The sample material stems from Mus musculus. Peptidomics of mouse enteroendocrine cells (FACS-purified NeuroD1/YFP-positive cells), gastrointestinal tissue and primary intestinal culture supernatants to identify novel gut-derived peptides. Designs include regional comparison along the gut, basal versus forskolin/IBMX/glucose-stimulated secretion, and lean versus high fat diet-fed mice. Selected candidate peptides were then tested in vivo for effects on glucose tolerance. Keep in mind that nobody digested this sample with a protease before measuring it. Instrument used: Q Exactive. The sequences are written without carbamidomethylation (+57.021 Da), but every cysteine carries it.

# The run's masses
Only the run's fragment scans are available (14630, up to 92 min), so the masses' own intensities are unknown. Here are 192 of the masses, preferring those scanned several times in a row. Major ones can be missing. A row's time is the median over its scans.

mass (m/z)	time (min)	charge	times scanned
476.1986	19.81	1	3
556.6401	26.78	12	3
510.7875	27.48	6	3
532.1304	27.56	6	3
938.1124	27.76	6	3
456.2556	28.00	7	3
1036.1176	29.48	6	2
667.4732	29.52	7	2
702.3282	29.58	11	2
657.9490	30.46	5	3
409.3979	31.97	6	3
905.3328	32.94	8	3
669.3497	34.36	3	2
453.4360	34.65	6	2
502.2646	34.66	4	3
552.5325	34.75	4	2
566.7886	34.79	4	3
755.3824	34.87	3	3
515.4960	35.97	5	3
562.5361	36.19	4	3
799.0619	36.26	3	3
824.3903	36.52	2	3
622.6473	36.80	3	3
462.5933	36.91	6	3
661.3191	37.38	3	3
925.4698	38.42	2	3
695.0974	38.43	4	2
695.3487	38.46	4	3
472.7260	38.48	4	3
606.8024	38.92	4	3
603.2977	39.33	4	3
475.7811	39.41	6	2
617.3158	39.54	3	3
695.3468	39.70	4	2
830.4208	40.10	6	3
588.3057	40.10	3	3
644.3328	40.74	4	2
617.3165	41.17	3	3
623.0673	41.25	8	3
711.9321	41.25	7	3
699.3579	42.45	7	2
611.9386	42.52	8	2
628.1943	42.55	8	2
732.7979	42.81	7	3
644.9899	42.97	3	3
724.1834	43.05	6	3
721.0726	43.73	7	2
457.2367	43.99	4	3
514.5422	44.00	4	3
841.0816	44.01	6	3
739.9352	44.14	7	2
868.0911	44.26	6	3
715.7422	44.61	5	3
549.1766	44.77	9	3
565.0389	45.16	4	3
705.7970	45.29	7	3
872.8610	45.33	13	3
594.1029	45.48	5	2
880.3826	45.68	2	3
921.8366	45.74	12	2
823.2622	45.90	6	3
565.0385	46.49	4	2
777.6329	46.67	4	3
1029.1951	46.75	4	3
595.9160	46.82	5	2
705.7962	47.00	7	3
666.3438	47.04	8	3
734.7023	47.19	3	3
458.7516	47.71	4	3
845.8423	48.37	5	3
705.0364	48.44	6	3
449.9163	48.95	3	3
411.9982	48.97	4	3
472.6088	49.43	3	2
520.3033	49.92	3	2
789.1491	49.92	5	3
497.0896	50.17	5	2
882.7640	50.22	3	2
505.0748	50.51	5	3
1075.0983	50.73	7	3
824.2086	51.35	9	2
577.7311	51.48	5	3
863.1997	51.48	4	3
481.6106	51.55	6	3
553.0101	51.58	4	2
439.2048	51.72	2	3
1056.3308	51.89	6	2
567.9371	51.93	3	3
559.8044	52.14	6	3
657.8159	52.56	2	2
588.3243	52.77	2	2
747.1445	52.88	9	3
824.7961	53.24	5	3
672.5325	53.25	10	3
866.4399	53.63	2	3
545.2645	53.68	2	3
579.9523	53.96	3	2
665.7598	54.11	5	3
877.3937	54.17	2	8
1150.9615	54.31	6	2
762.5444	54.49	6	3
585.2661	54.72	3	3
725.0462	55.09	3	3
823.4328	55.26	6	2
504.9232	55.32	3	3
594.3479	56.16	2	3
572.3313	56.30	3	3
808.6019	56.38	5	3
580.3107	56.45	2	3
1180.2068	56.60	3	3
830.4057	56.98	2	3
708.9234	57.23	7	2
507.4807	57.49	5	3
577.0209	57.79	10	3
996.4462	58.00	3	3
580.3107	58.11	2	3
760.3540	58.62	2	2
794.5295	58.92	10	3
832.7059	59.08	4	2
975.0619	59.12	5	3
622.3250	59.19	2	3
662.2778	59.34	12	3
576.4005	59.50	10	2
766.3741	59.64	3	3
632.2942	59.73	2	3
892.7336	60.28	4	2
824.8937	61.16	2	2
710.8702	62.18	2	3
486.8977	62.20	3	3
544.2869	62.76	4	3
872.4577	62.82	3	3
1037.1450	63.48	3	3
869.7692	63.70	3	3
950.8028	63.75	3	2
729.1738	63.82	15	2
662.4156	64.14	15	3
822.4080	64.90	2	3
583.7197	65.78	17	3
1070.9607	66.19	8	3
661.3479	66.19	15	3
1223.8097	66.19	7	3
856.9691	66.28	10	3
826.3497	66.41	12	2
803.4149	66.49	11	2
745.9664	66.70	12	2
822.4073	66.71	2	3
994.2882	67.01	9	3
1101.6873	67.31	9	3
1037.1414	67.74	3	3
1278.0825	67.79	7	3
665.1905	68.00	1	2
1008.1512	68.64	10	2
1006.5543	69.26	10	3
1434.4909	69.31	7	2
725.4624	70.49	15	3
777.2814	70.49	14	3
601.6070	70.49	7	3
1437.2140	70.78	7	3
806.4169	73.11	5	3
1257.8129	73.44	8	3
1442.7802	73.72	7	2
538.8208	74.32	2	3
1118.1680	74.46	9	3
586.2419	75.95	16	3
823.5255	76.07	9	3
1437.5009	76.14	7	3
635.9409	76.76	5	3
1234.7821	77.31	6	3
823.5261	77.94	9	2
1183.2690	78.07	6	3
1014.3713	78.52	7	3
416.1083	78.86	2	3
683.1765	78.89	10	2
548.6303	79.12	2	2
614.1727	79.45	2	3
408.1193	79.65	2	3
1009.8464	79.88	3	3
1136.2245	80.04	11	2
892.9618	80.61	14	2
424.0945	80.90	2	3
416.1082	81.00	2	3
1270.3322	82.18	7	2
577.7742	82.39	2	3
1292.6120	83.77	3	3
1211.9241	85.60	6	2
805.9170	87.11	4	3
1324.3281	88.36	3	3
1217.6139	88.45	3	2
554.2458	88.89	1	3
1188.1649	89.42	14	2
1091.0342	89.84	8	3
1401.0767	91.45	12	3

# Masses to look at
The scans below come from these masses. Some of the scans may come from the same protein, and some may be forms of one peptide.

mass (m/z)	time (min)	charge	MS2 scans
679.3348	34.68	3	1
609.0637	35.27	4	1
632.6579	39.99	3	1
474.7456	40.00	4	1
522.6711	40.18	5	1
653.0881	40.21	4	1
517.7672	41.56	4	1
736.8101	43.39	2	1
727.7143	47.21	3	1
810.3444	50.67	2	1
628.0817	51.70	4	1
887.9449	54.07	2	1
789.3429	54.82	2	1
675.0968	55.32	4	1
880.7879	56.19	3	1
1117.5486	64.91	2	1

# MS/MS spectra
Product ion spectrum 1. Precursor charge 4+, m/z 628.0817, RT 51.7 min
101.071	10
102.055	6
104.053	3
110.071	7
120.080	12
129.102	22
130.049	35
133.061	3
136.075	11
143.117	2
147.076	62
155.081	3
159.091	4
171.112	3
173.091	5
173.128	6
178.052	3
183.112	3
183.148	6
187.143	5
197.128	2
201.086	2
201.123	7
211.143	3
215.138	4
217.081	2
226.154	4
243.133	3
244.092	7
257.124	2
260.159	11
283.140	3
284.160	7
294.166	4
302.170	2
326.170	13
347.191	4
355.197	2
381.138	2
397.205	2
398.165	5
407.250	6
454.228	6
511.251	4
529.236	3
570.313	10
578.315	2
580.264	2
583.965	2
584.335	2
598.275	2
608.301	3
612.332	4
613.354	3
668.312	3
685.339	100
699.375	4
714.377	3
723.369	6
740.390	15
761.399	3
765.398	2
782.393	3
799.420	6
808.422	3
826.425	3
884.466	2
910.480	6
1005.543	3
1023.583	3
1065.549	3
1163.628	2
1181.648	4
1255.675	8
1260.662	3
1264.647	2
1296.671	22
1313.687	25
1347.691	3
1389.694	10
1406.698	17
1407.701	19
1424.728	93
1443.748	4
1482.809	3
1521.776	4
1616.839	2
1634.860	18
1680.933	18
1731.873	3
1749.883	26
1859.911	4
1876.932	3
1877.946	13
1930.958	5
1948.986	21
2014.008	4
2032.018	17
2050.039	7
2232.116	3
Candidate: RHLYDPKLGTDQPLDQATISLQ (0.99)
From: Calponin-1 (Cnn1, Q08091)
Peak identities:
  101.071 immonium Q
  110.071 immonium H
  130.049 y1-NH3
  136.075 immonium Y
  143.117 int(LG-CO)
  147.076 y1
  155.081 int(AT-H2O)
  171.112 int(LG)
  173.091 int(AT)
  173.128 int(IS-CO)
  183.112 int(IS-H2O)
  183.148 int(PL-CO)
  187.143 int(TI-CO)
  197.128 int(TI-H2O)
  201.123 int(IS)
  211.143 int(PL)
  215.138 int(TI)
  217.081 int(TD)
  226.154 int(PK)
  243.133 y2-NH3
  244.092 int(DQ)
  260.159 y2
  284.160 int(TIS-H2O)
  294.166 b2
  302.170 int(TIS)
  326.170 int(PLD)
  347.191 y3
  407.250 b3
  454.228 int(DQPL)
  529.236 int(HLYD)
  570.313 b4
  583.965 b15+++
  612.332 int(PKLGTD)
  668.312 b5-NH3
  685.339 b5
  761.399 b13++
  782.393 b6
  910.480 b7
  1023.583 b8
  1163.628 b10-H2O
  1181.648 b10
  1296.671 b11
  1406.698 b12-H2O
  1407.701 b12-NH3
  1424.728 b12
  1521.776 b13
  1616.839 b14-H2O
  1634.860 b14
  1731.873 b15-H2O
  1749.883 b15
  1859.911 b16-H2O
  1877.946 b16
  1930.958 b17-H2O
  1948.986 b17
  2032.018 b18-H2O
  2050.039 b18
  2232.116 b20-H2O

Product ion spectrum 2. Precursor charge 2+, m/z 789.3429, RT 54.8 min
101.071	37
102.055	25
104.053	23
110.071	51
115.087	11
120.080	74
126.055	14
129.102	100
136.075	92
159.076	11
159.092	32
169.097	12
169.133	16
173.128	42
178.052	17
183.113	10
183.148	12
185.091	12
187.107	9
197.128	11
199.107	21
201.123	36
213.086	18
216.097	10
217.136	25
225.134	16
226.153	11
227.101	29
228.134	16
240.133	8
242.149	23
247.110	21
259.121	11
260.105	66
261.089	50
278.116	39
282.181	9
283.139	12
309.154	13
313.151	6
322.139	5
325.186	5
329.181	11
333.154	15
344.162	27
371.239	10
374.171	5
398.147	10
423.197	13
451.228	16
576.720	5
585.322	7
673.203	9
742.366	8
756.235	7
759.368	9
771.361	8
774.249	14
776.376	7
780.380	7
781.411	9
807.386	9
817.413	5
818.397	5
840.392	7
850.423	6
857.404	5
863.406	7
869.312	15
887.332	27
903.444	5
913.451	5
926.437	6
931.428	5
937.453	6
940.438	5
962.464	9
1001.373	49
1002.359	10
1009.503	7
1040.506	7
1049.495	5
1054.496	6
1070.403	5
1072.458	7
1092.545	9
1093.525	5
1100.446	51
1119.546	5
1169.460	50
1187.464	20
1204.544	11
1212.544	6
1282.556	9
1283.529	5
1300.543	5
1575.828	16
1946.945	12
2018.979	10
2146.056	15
Candidate: MEHCDTLNVSLQM (0.99)
From: Calponin-1 (Cnn1, Q08091)
Peak identities:
  101.071 immonium Q
  102.055 immonium E
  104.053 immonium M
  110.071 immonium H
  260.105 y2-H2O
  261.089 b2
  278.116 y2
  329.181 int(TLN)
  374.171 y3-NH3
  398.147 b3
  673.203 b5
  756.235 b6-H2O
  774.249 b6
  887.332 b7
  1001.373 b8
  1100.446 b9
  1169.460 b10-H2O
  1187.464 b10
  1282.556 b11-H2O
  1283.529 b11-NH3

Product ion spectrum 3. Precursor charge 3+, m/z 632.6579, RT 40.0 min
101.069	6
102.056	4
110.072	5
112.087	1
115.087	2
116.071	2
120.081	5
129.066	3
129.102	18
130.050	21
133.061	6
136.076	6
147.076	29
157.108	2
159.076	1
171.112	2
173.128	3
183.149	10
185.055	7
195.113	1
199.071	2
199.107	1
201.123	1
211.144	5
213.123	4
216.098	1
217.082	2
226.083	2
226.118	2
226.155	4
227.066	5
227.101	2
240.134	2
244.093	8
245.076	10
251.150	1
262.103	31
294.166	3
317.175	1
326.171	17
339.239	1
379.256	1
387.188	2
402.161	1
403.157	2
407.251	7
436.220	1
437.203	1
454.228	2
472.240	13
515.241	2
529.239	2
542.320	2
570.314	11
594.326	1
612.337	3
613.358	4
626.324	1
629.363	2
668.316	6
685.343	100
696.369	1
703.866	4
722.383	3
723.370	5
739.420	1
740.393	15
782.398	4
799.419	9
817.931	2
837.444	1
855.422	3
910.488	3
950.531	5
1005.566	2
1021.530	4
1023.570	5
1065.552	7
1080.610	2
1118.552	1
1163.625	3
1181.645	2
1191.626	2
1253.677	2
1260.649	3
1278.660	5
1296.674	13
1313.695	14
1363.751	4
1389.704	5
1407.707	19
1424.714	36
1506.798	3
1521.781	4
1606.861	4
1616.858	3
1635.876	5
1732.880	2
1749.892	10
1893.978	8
Against scan 1, the neutral mass is about 613.35 Da lighter. Shared peaks include scan 1's b7, b8, b10, b11, b12, b13, b15 and y1.
Candidate: RHLYDPKLGTDQPLDQ (0.99)
From: Calponin-1 (Cnn1, Q08091)
Peak identities:
  110.072 immonium H
  112.087 immonium R-NH3
  129.066 y1-H2O
  130.050 y1-NH3
  136.076 immonium Y
  147.076 y1
  159.076 int(GT)
  171.112 int(LG)
  183.149 int(PL-CO)
  199.071 int(TD-H2O)
  211.144 int(PL)
  217.082 int(TD)
  226.118 int(QP)
  226.155 int(PK)
  244.093 y2-H2O
  245.076 y2-NH3
  251.150 int(HL)
  262.103 y2
  294.166 b2
  326.171 int(PLD)
  339.239 int(PKL)
  379.256 a3
  387.188 int(LGTD)
  402.161 int(GTDQ)
  407.251 b3
  454.228 y4-H2O
  472.240 y4
  529.239 int(HLYD)
  542.320 a4
  570.314 b4
  612.337 int(PKLGTD)
  668.316 b5-NH3
  685.343 b5
  703.866 b12-H2O++
  782.398 b6
  817.931 b14++
  910.488 b7
  1005.566 b8-H2O
  1023.570 b8
  1163.625 b10-H2O
  1181.645 b10
  1278.660 b11-H2O
  1296.674 b11
  1407.707 b12-NH3
  1424.714 b12
  1521.781 b13
  1616.858 b14-H2O
  1732.880 b15-NH3
  1749.892 b15

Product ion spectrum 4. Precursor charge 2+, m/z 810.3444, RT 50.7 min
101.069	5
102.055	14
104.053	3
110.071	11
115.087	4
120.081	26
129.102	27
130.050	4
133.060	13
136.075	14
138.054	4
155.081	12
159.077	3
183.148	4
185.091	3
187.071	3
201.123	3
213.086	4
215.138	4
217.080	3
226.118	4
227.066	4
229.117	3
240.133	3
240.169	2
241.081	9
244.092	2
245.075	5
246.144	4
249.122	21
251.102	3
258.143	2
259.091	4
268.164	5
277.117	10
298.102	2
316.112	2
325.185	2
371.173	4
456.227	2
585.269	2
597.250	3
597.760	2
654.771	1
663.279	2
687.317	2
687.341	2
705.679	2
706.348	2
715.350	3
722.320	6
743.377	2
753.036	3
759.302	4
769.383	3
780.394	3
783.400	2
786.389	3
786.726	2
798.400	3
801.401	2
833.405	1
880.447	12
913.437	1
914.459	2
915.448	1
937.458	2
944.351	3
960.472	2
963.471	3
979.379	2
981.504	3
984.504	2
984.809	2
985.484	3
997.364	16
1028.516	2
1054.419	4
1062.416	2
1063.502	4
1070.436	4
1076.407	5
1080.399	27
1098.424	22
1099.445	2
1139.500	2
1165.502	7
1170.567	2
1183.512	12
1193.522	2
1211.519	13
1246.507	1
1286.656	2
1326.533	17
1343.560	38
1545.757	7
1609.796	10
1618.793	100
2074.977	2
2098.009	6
Candidate: FEPGLGMEHCDTLN (0.90)
From: Calponin-1 (Cnn1, Q08091)
Peak identities:
  102.055 immonium E
  104.053 immonium M
  110.071 immonium H
  120.081 immonium F
  133.060 y1
  229.117 y2-NH3
  246.144 y2
  249.122 a2
  268.164 int(PGL)
  277.117 b2
  325.185 int(PGLG)
  456.227 int(PGLGM)
  585.269 int(PGLGME)
  663.279 y12-H2O++
  759.302 y6
  1076.407 y9
  1246.507 y11
  1326.533 y12-NH3
  1343.560 y12

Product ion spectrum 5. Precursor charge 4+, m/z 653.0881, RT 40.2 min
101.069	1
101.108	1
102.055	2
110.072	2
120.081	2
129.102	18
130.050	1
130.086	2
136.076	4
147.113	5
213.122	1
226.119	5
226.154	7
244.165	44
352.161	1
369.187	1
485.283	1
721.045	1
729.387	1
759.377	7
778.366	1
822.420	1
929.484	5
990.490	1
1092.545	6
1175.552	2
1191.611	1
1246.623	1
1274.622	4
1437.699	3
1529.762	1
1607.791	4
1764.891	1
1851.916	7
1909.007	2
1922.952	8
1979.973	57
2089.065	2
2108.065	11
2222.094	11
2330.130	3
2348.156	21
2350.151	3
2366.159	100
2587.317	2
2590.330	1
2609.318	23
Candidate: GSNKGASQRGMTVYGLPRQVYDPK (0.90)
From: Calponin-1 (Cnn1, Q08091)
Peak identities:
  101.108 immonium K
  129.102 y1-H2O
  130.086 y1-NH3
  136.076 immonium Y
  147.113 y1
  226.154 y2-H2O
  244.165 y2
  369.187 b4-H2O
  759.377 int(PRQVYD)
  822.420 y22+++
  1175.552 b12
  1246.623 a13
  1274.622 b13
  1437.699 b14
  1607.791 b16
  2348.156 b22-H2O
  2366.159 b22
  2609.318 parent

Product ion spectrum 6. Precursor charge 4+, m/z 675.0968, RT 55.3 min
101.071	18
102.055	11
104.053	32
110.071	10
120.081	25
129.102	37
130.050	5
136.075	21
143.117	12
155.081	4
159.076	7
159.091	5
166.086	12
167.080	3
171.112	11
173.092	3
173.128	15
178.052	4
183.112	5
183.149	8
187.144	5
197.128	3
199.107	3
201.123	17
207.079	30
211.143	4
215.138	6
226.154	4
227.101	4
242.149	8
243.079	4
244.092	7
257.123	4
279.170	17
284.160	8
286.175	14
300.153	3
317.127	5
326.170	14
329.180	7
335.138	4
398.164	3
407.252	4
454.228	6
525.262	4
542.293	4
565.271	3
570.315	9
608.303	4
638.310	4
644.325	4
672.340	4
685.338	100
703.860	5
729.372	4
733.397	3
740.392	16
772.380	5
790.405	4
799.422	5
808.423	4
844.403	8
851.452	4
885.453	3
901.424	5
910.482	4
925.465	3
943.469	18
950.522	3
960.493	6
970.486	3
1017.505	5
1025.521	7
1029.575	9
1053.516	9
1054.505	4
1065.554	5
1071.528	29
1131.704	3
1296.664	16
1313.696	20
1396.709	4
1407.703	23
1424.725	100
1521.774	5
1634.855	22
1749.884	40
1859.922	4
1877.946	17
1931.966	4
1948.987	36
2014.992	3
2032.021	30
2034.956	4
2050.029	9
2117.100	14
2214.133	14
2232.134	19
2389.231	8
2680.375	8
Relative to scan 1, the neutral mass is about 188.06 Da heavier. The peaks in common include scan 1's b11, b12, b13, b14, b15, b16, b17 and b18. Shifted by that mass: that scan's y1 to 335.138 (y3 here).
Candidate: RHLYDPKLGTDQPLDQATISLQMG (0.99)
From: Calponin-1 (Cnn1, Q08091)
Peak identities:
  101.071 immonium Q
  104.053 immonium M
  110.071 immonium H
  136.075 immonium Y
  143.117 int(LG-CO)
  155.081 int(AT-H2O)
  159.076 int(GT)
  171.112 int(LG)
  173.092 int(AT)
  173.128 int(IS-CO)
  183.112 int(IS-H2O)
  183.149 int(PL-CO)
  187.144 int(TI-CO)
  197.128 int(TI-H2O)
  201.123 int(IS)
  207.079 y2
  211.143 int(PL)
  215.138 int(TI)
  226.154 int(PK)
  242.149 int(LQ)
  244.092 int(DQ)
  286.175 int(ATI)
  317.127 y3-H2O
  326.170 int(PLD)
  329.180 int(SLQ)
  335.138 y3
  407.252 b3
  454.228 int(DQPL)
  525.262 int(PLDQA)
  570.315 b4
  685.338 b5
  703.860 b12-H2O++
  910.482 b7
  1025.521 b18++
  1296.664 b11
  1407.703 b12-NH3
  1424.725 b12
  1521.774 b13
  1634.855 b14
  1749.884 b15
  1859.922 b16-H2O
  1877.946 b16
  1931.966 b17-NH3
  1948.987 b17
  2032.021 b18-H2O
  2050.029 b18
  2232.134 b20-H2O

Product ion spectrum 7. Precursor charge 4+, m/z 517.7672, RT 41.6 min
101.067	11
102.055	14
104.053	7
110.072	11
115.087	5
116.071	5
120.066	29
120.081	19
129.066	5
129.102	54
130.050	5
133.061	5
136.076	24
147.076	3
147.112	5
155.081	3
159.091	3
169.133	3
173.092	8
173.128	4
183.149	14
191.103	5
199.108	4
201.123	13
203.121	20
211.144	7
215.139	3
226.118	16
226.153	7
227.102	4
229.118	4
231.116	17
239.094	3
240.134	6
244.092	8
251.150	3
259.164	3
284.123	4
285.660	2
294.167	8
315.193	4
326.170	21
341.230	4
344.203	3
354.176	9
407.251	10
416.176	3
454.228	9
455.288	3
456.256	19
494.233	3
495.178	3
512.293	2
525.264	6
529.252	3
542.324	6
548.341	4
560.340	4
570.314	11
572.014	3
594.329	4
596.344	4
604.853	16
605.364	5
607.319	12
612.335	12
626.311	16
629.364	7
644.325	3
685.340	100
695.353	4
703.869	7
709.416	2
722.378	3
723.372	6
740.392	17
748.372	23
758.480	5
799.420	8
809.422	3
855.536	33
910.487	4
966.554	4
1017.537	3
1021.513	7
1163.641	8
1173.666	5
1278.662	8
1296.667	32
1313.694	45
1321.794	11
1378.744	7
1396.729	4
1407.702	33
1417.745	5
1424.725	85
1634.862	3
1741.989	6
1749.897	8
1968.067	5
Relative to scan 3, this peptide measures about 172.09 Da heavier. Recurring here: scan 3's b2, b3, b4, b5, b7, b11, b12 and b15. Shifted by that mass: scan 3's y4 to 644.325 (y6 here).
Candidate: RHLYDPKLGTDQPLDQAT (0.99)
From: Calponin-1 (Cnn1, Q08091)
Peak identities:
  102.055 y1-H2O
  110.072 immonium H
  120.066 y1
  136.076 immonium Y
  173.092 y2-H2O
  183.149 int(PL-CO)
  191.103 y2
  211.144 int(PL)
  226.118 int(QP)
  226.153 int(PK)
  229.118 b5+++
  244.092 int(DQ)
  251.150 int(HL)
  285.660 b4++
  294.167 b2
  326.170 int(PLD)
  407.251 b3
  416.176 y4-H2O
  454.228 int(DQPL)
  512.293 b8++
  525.264 int(PLDQA)
  570.314 b4
  612.335 int(PKLGTD)
  626.311 y6-H2O
  644.325 y6
  685.340 b5
  809.422 b14-NH3++
  910.487 b7
  1278.662 b11-H2O
  1296.667 b11
  1396.729 a12
  1407.702 b12-NH3
  1424.725 b12
  1634.862 b14
  1749.897 b15

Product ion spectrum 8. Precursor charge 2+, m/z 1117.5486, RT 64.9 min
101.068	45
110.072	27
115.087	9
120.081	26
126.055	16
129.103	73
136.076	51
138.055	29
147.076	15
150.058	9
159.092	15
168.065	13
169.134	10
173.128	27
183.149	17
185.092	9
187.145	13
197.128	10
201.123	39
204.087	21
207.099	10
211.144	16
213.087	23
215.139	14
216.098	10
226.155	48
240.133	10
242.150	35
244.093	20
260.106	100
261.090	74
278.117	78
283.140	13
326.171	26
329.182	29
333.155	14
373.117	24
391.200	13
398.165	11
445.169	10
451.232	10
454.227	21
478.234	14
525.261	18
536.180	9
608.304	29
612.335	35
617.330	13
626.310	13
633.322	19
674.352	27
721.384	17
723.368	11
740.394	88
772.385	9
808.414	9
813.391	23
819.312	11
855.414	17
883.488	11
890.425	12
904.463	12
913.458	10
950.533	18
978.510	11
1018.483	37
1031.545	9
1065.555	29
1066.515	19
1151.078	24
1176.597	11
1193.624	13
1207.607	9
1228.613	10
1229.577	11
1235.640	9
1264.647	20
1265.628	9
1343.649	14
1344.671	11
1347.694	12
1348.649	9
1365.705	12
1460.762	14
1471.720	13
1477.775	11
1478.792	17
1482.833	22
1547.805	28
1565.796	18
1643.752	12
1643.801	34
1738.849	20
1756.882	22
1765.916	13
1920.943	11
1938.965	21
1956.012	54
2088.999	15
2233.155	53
Candidate: YDPKLGTDQPLDQATISLQM (0.90)
From: Calponin-1 (Cnn1, Q08091)
Peak identities:
  136.076 immonium Y
  150.058 y1
  260.106 y2-H2O
  261.090 b2-H2O
  278.117 y2
  326.171 int(PLD)
  329.182 int(SLQ)
  391.200 y3
  454.227 int(DQPL)
  478.234 y4
  612.335 int(PKLGTD)
  617.330 b5
  674.352 b6
  813.391 b15-H2O++
  890.425 b8
  913.458 b17-H2O++
  978.510 y18++
  1018.483 b9
  1228.613 b11
  1343.649 b12
  1344.671 y12
  1471.720 b13
  1643.801 b15
  1738.849 b16-H2O
  1756.882 b16
  1938.965 b18-H2O
  1956.012 y18

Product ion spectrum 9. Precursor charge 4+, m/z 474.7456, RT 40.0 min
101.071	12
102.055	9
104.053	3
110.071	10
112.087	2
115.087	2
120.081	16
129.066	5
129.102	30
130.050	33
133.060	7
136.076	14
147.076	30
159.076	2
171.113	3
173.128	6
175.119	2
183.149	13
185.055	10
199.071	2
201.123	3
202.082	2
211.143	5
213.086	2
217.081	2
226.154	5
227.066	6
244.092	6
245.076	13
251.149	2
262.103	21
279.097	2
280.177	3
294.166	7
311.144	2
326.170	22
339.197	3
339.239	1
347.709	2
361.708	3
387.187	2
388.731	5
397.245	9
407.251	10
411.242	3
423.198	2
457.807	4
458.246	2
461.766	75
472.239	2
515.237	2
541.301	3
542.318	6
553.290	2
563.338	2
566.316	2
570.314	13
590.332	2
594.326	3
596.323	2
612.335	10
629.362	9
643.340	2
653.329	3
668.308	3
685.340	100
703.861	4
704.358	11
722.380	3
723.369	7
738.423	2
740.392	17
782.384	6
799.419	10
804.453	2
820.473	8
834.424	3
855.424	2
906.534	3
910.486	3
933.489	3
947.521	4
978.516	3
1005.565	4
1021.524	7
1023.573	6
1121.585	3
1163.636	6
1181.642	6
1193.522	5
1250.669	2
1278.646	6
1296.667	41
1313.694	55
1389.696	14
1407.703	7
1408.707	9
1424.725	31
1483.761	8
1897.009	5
Same neutral mass as scan 3, at another charge and at about the same time. Recurring here: that scan's b7, b8, b10, b11, b12, y1, y2 and y4.
Candidate: RHLYDPKLGTDQPLDQ (0.99)
From: Calponin-1 (Cnn1, Q08091)
Peak identities:
  101.071 immonium Q
  110.071 immonium H
  112.087 immonium R-NH3
  129.066 y1-H2O
  130.050 y1-NH3
  136.076 immonium Y
  147.076 y1
  159.076 int(GT)
  171.113 int(LG)
  183.149 int(PL-CO)
  199.071 int(TD-H2O)
  211.143 int(PL)
  213.086 int(DP)
  217.081 int(TD)
  226.154 int(PK)
  244.092 y2-H2O
  245.076 y2-NH3
  251.149 int(HL)
  262.103 y2
  279.097 int(YD)
  294.166 b2
  326.170 int(PLD)
  339.239 int(PKL)
  387.187 int(LGTD)
  407.251 b3
  472.239 y4
  542.318 a4
  553.290 b4-NH3
  570.314 b4
  612.335 int(PKLGTD)
  668.308 b5-NH3
  685.340 b5
  703.861 b12-H2O++
  704.358 b12-NH3++
  910.486 b7
  1005.565 b8-H2O
  1023.573 b8
  1163.636 b10-H2O
  1181.642 b10
  1278.646 b11-H2O
  1296.667 b11
  1407.703 b12-NH3
  1408.707 b12-NH3 M+1
  1424.725 b12

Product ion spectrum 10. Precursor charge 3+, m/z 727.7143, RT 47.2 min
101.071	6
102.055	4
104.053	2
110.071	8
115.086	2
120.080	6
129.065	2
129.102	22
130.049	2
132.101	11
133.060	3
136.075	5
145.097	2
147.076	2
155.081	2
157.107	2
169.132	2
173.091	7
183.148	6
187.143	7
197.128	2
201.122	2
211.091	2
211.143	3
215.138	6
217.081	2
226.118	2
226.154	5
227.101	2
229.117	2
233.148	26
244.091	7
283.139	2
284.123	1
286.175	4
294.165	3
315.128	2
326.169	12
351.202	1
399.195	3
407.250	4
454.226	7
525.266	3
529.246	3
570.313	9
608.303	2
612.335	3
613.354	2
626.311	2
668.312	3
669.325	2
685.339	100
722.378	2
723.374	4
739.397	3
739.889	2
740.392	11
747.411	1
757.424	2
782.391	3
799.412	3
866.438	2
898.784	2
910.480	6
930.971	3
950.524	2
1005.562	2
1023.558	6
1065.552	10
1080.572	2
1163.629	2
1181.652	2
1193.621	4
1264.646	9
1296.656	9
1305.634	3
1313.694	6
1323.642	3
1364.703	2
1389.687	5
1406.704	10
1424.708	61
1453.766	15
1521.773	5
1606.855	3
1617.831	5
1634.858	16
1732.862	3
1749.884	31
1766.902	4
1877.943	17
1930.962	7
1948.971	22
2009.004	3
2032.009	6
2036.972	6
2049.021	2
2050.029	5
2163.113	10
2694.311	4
Against scan 7, this peptide measures about 113.08 Da heavier. Shared peaks include that scan's b2, b3, b4, b5, b7, b11, b14 and b15. Shifted by that mass: scan 7's y1 to 233.148 (y2 here).
Candidate: RHLYDPKLGTDQPLDQATI (0.99)
From: Calponin-1 (Cnn1, Q08091)
Peak identities:
  101.071 immonium Q
  110.071 immonium H
  132.101 y1
  136.075 immonium Y
  145.097 int(AT-CO)
  155.081 int(AT-H2O)
  173.091 int(AT)
  183.148 int(PL-CO)
  201.122 int(LD-CO)
  211.143 int(PL)
  215.138 y2-H2O
  217.081 int(TD)
  226.118 int(QP)
  226.154 int(PK)
  229.117 int(LD)
  233.148 y2
  244.091 int(DQ)
  286.175 y3-H2O
  294.165 b2
  315.128 int(DQA)
  326.169 int(PLD)
  407.250 b3
  454.226 int(DQPL)
  525.266 int(PLDQA)
  570.313 b4
  612.335 int(PKLGTD)
  626.311 int(PLDQAT)
  668.312 b5-NH3
  685.339 b5
  739.397 y7-H2O
  739.889 y14-H2O++
  782.391 b6
  866.438 b15-H2O++
  910.480 b7
  1005.562 b8-H2O
  1163.629 b10-H2O
  1296.656 b11
  1406.704 b12-H2O
  1521.773 b13
  1606.855 a14
  1617.831 b14-NH3
  1634.858 b14
  1732.862 b15-NH3
  1749.884 b15
  1877.943 b16
  1930.962 b17-H2O
  1948.971 b17
  2032.009 b18-H2O
  2050.029 b18

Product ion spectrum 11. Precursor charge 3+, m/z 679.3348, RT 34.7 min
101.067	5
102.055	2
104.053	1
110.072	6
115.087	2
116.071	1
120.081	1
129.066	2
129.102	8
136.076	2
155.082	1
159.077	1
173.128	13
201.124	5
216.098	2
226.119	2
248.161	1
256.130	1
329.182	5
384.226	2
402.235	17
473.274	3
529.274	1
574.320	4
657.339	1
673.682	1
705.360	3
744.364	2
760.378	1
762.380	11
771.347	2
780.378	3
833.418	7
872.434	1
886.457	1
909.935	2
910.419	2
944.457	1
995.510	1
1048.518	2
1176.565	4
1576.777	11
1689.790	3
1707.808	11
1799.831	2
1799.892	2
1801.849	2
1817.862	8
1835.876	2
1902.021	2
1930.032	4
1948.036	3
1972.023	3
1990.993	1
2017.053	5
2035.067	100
Candidate: SLQMGTNKGASQAGMTAPGTK (0.99)
From: Calponin-1 (Cnn1, Q08091)
Peak identities:
  104.053 immonium M
  116.071 y2-NH3++
  129.066 int(GA)
  129.102 y1-H2O
  155.082 int(PG)
  159.077 int(GT)
  173.128 a2
  201.124 b2
  216.098 int(TN)
  226.119 int(APG)
  248.161 y2
  256.130 int(PGT)
  329.182 b3
  384.226 y4-H2O
  402.235 y4
  473.274 y5
  574.320 y6
  705.360 y7
  744.364 y8-H2O
  760.378 y16++
  762.380 y8
  780.378 y17-NH3++
  833.418 y9
  909.935 y19-NH3++
  944.457 y10-NH3
  1048.518 y11
  1176.565 y13
  1576.777 y17
  1707.808 y18
  1817.862 y19-H2O
  1835.876 y19

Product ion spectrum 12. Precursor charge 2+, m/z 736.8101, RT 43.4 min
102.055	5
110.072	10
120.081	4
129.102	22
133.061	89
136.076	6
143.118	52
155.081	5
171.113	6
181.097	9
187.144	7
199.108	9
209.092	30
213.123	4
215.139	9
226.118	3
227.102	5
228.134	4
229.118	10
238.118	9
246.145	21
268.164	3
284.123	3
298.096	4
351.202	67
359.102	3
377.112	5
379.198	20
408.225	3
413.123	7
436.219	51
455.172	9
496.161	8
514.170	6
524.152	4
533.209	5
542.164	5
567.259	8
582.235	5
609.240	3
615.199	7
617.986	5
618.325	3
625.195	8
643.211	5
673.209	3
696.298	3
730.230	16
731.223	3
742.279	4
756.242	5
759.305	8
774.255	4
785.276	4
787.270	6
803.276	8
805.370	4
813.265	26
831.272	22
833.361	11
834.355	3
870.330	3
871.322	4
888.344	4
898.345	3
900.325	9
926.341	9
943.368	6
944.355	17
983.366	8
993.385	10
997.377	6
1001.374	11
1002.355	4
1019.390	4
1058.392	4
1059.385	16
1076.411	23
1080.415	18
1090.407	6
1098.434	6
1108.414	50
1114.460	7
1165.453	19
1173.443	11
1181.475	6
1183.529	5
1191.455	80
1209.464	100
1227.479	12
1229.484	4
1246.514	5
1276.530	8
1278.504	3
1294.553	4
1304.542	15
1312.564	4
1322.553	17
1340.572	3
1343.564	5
Relative to scan 4, the neutral mass is about 147.07 Da lighter. Recurring here: scan 4's y1, y2, y6, y9, y11 and y12.
Candidate: EPGLGMEHCDTLN (0.99)
From: Calponin-1 (Cnn1, Q08091)
Peak identities:
  102.055 a1
  110.072 immonium H
  133.061 y1
  143.118 int(GL-CO)
  155.081 int(PG)
  171.113 int(GL)
  187.144 int(TL-CO)
  199.108 a2
  209.092 b2-H2O
  215.139 int(TL)
  227.102 b2
  228.134 y2-H2O
  229.118 y2-NH3
  246.145 y2
  268.164 int(PGL)
  284.123 b3
  298.096 int(HC)
  359.102 int(CDT-H2O)
  377.112 int(CDT)
  379.198 b4-H2O
  413.123 int(HCD)
  436.219 b5-H2O
  455.172 int(GMEH)
  514.170 int(HCDT)
  542.164 int(EHCD)
  567.259 b6-H2O
  696.298 b7-H2O
  742.279 y6-NH3
  759.305 y6
  833.361 b8-H2O
  870.330 y7-H2O
  871.322 y7-NH3
  888.344 y7
  993.385 b9-H2O
  1001.374 y8-H2O
  1002.355 y8-NH3
  1019.390 y8
  1058.392 y9-H2O
  1059.385 y9-NH3
  1076.411 y9
  1108.414 b10-H2O
  1209.464 b11-H2O
  1227.479 b11
  1229.484 y11-NH3
  1246.514 y11
  1312.564 a12
  1322.553 b12-H2O
  1340.572 b12
  1343.564 y12

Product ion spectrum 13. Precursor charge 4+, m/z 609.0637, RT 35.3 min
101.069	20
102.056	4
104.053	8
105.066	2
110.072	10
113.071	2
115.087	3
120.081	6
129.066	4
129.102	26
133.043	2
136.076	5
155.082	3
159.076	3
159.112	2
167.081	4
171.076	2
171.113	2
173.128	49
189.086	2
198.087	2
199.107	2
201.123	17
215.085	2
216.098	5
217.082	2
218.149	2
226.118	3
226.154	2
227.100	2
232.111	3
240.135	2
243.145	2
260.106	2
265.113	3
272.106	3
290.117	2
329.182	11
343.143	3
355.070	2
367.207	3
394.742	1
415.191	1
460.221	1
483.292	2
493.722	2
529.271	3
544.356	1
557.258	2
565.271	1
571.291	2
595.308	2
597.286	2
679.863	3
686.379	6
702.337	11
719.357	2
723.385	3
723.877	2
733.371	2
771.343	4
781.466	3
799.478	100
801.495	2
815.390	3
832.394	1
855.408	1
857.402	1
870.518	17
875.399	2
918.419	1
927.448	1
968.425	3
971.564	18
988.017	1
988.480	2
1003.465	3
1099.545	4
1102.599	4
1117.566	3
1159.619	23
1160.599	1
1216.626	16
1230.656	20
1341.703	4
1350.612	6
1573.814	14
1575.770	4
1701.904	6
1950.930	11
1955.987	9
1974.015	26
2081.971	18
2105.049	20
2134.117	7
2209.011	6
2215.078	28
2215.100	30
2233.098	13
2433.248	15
Relative to scan 11, this peptide measures about 397.24 Da heavier. Recurring here: that scan's b2 and b3. Moved by the same mass: that scan's y4 to 799.478 (y7 here), y5 to 870.518 (y8 here), y6 to 971.564 (y9 here), y7 to 1102.599 (y10 here), y8 to 1159.619 (y11 here).
Candidate: SLQMGTNKGASQAGMTAPGTKRQI (0.99)
From: Calponin-1 (Cnn1, Q08091)
Peak identities:
  104.053 immonium M
  129.066 int(GA)
  155.082 int(PG)
  159.076 int(GT)
  173.128 a2
  198.087 int(TN-H2O)
  201.123 b2
  216.098 int(TN)
  226.118 int(APG)
  232.111 int(QM-CO)
  243.145 int(NK)
  260.106 int(QM)
  272.106 int(MGT-H2O)
  290.117 int(MGT)
  329.182 b3
  460.221 b4
  544.356 y4
  679.863 y13++
  723.385 y14++
  781.466 y7-H2O
  799.478 y7
  857.402 b18-H2O++
  870.518 y8
  971.564 y9
  988.480 b10
  1102.599 y10
  1159.619 y11
  1230.656 y12
  1341.703 y13-NH3
  1573.814 y16
  1701.904 y17
  1955.987 y20-H2O
  1974.015 y20
  2105.049 y21
  2215.100 y22-H2O
  2233.098 y22

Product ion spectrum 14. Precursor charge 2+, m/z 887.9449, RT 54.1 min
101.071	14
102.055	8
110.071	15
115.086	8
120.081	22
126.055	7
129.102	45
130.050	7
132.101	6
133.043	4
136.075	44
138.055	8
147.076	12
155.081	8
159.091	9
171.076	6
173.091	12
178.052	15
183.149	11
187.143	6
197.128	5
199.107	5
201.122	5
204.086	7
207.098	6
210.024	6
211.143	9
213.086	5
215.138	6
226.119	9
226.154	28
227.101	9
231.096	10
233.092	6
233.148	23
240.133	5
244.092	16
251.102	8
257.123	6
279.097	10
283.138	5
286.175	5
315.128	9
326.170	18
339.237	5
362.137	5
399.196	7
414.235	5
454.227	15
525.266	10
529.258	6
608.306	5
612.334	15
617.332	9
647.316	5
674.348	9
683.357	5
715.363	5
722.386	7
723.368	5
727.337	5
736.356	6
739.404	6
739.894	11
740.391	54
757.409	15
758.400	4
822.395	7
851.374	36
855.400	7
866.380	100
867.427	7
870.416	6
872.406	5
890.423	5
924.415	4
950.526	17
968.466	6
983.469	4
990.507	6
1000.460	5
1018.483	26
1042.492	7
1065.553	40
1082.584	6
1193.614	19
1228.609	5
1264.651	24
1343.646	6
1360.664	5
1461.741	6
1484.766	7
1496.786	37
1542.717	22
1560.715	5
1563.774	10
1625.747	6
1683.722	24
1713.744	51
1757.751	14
Compared with scan 10, the neutral mass is about 406.25 Da lighter. The peaks in common include that scan's y1 and y2. Moved by the same mass: scan 10's b5 to 279.097 (b2 here), b11 to 890.423 (b8 here), b14 to 1228.609 (b11 here), b15 to 1343.646 (b12 here).
Candidate: YDPKLGTDQPLDQATI (0.99)
From: Calponin-1 (Cnn1, Q08091)
Peak identities:
  101.071 immonium Q
  132.101 y1
  136.075 immonium Y
  215.138 y2-H2O
  233.148 y2
  251.102 a2
  279.097 b2
  286.175 y3-H2O
  315.128 int(DQA)
  326.170 int(PLD)
  339.237 int(PKL)
  414.235 y4-H2O
  454.227 int(DQPL)
  525.266 int(PLDQA)
  529.258 y5-H2O
  612.334 int(PKLGTD)
  617.332 b5
  674.348 b6
  736.356 b13++
  739.404 y7-H2O
  739.894 y14-H2O++
  757.409 y7
  822.395 b15++
  872.406 b8-H2O
  890.423 b8
  983.469 y9-NH3
  1000.460 b9-H2O
  1018.483 b9
  1228.609 b11
  1343.646 b12
  1496.786 y14

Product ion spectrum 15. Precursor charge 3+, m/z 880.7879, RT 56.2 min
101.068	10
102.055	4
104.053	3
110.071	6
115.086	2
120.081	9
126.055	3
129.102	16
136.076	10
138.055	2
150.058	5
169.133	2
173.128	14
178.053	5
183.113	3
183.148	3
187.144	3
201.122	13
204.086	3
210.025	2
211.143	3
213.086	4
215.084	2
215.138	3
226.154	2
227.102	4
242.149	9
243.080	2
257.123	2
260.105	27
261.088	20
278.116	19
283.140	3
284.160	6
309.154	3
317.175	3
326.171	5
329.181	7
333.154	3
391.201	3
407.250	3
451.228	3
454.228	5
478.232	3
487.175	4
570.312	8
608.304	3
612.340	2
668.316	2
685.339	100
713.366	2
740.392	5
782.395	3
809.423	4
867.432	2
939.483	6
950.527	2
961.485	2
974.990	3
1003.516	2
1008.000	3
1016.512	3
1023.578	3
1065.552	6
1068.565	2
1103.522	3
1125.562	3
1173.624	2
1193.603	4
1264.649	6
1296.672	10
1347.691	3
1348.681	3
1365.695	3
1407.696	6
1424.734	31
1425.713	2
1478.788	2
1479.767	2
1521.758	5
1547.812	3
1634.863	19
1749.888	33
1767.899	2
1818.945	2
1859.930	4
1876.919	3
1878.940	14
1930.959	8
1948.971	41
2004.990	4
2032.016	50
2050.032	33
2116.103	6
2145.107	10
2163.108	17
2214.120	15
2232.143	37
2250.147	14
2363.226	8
Compared with scan 6, the neutral mass is about 57.02 Da lighter. Recurring here: that scan's b5, b11, b12, b13, b14, b15, b17 and b18. Shifted by that mass: scan 6's y2 to 150.058 (y1 here), y3 to 278.116 (y2 here).
Candidate: RHLYDPKLGTDQPLDQATISLQM (0.99)
From: Calponin-1 (Cnn1, Q08091)
Peak identities:
  104.053 immonium M
  110.071 immonium H
  136.076 immonium Y
  150.058 y1
  173.128 int(IS-CO)
  183.113 int(IS-H2O)
  183.148 int(PL-CO)
  187.144 int(TI-CO)
  201.122 int(IS)
  211.143 int(PL)
  213.086 int(DP)
  215.138 int(TI)
  226.154 int(PK)
  242.149 int(LQ)
  260.105 y2-H2O
  261.088 y2-NH3
  278.116 y2
  326.171 int(PLD)
  329.181 int(SLQ)
  391.201 y3
  407.250 b3
  454.228 int(DQPL)
  478.232 y4
  570.312 b4
  668.316 b5-NH3
  685.339 b5
  782.395 b6
  809.423 b14-NH3++
  939.483 b16++
  974.990 b17++
  1016.512 b18-H2O++
  1023.578 b8
  1125.562 b20++
  1296.672 b11
  1407.696 b12-NH3
  1424.734 b12
  1521.758 b13
  1634.863 b14
  1749.888 b15
  1859.930 b16-H2O
  1930.959 b17-H2O
  1948.971 b17
  2032.016 b18-H2O
  2050.032 b18
  2145.107 b19-H2O
  2163.108 b19
  2232.143 b20-H2O
  2250.147 b20
  2363.226 b21

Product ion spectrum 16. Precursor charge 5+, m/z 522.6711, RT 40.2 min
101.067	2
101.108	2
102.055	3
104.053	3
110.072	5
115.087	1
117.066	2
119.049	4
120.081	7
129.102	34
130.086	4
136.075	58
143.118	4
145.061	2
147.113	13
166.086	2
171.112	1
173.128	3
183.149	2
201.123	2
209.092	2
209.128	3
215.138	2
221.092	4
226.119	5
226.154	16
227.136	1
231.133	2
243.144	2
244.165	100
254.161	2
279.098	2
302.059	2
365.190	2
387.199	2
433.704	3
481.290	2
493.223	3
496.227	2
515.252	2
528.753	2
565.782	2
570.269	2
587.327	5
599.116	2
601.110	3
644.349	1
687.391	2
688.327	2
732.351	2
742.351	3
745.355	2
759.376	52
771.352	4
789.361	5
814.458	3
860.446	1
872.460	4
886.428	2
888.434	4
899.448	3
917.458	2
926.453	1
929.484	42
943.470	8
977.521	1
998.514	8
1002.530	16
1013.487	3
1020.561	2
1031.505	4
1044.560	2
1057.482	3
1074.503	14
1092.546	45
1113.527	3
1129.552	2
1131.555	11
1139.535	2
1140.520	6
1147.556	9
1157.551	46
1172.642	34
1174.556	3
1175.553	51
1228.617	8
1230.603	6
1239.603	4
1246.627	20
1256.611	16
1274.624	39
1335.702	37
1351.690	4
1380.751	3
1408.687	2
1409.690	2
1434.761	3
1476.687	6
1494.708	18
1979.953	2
Same neutral mass as scan 5, in a different charge state and at about the same time. The peaks in common include that scan's b12, b13, y1 and y2.
Candidate: GSNKGASQRGMTVYGLPRQVYDPK (0.99)
From: Calponin-1 (Cnn1, Q08091)
Peak identities:
  101.108 immonium K
  104.053 immonium M
  117.066 a2
  129.102 y1-H2O
  130.086 y1-NH3
  136.075 immonium Y
  143.118 int(GL-CO)
  145.061 b2
  147.113 y1
  171.112 int(GL)
  173.128 int(TV-CO)
  201.123 int(TV)
  221.092 int(YG)
  226.154 y2-H2O
  227.136 y2-NH3
  243.144 int(NK)
  244.165 y2
  254.161 int(PR)
  279.098 int(YD)
  387.199 b4
  481.290 int(PRQV)
  515.252 b6
  528.753 b11-H2O++
  644.349 int(PRQVY)
  732.351 y6-NH3
  759.376 int(PRQVYD)
  926.453 b10-NH3
  943.470 b10
  1002.530 y8
  1057.482 b11-NH3
  1074.503 b11
  1147.556 a12
  1157.551 b12-H2O
  1172.642 y10
  1175.553 b12
  1246.627 a13
  1256.611 b13-H2O
  1274.624 b13
  1335.702 y11
  1434.761 y12
  1476.687 b15-H2O
  1494.708 b15

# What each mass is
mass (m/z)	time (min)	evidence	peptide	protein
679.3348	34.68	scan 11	SLQMGTNKGASQAGMTAPGTK	Cnn1
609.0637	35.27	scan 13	SLQMGTNKGASQAGMTAPGTKRQI	Cnn1
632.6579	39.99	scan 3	RHLYDPKLGTDQPLDQ	Cnn1
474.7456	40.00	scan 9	RHLYDPKLGTDQPLDQ	Cnn1
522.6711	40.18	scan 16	GSNKGASQRGMTVYGLPRQVYDPK	Cnn1
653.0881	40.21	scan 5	GSNKGASQRGMTVYGLPRQVYDPK	Cnn1
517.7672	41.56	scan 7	RHLYDPKLGTDQPLDQAT	Cnn1
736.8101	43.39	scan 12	EPGLGMEHCDTLN	Cnn1
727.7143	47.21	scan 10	RHLYDPKLGTDQPLDQATI	Cnn1
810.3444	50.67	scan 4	FEPGLGMEHCDTLN	Cnn1
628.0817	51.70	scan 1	RHLYDPKLGTDQPLDQATISLQ	Cnn1
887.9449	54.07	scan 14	YDPKLGTDQPLDQATI	Cnn1
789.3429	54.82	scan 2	MEHCDTLNVSLQM	Cnn1
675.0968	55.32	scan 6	RHLYDPKLGTDQPLDQATISLQMG	Cnn1
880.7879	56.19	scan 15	RHLYDPKLGTDQPLDQATISLQM	Cnn1
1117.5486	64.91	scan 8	YDPKLGTDQPLDQATISLQM	Cnn1

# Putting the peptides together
- Scans 1, 2, 3, 4, 5, 6, 7, 8, 9, 10, 11, 12, 13, 14, 15 and 16: 14 peptides of Calponin-1 (Cnn1, Q08091). These scans cover residues 186-271 of its 297 residues.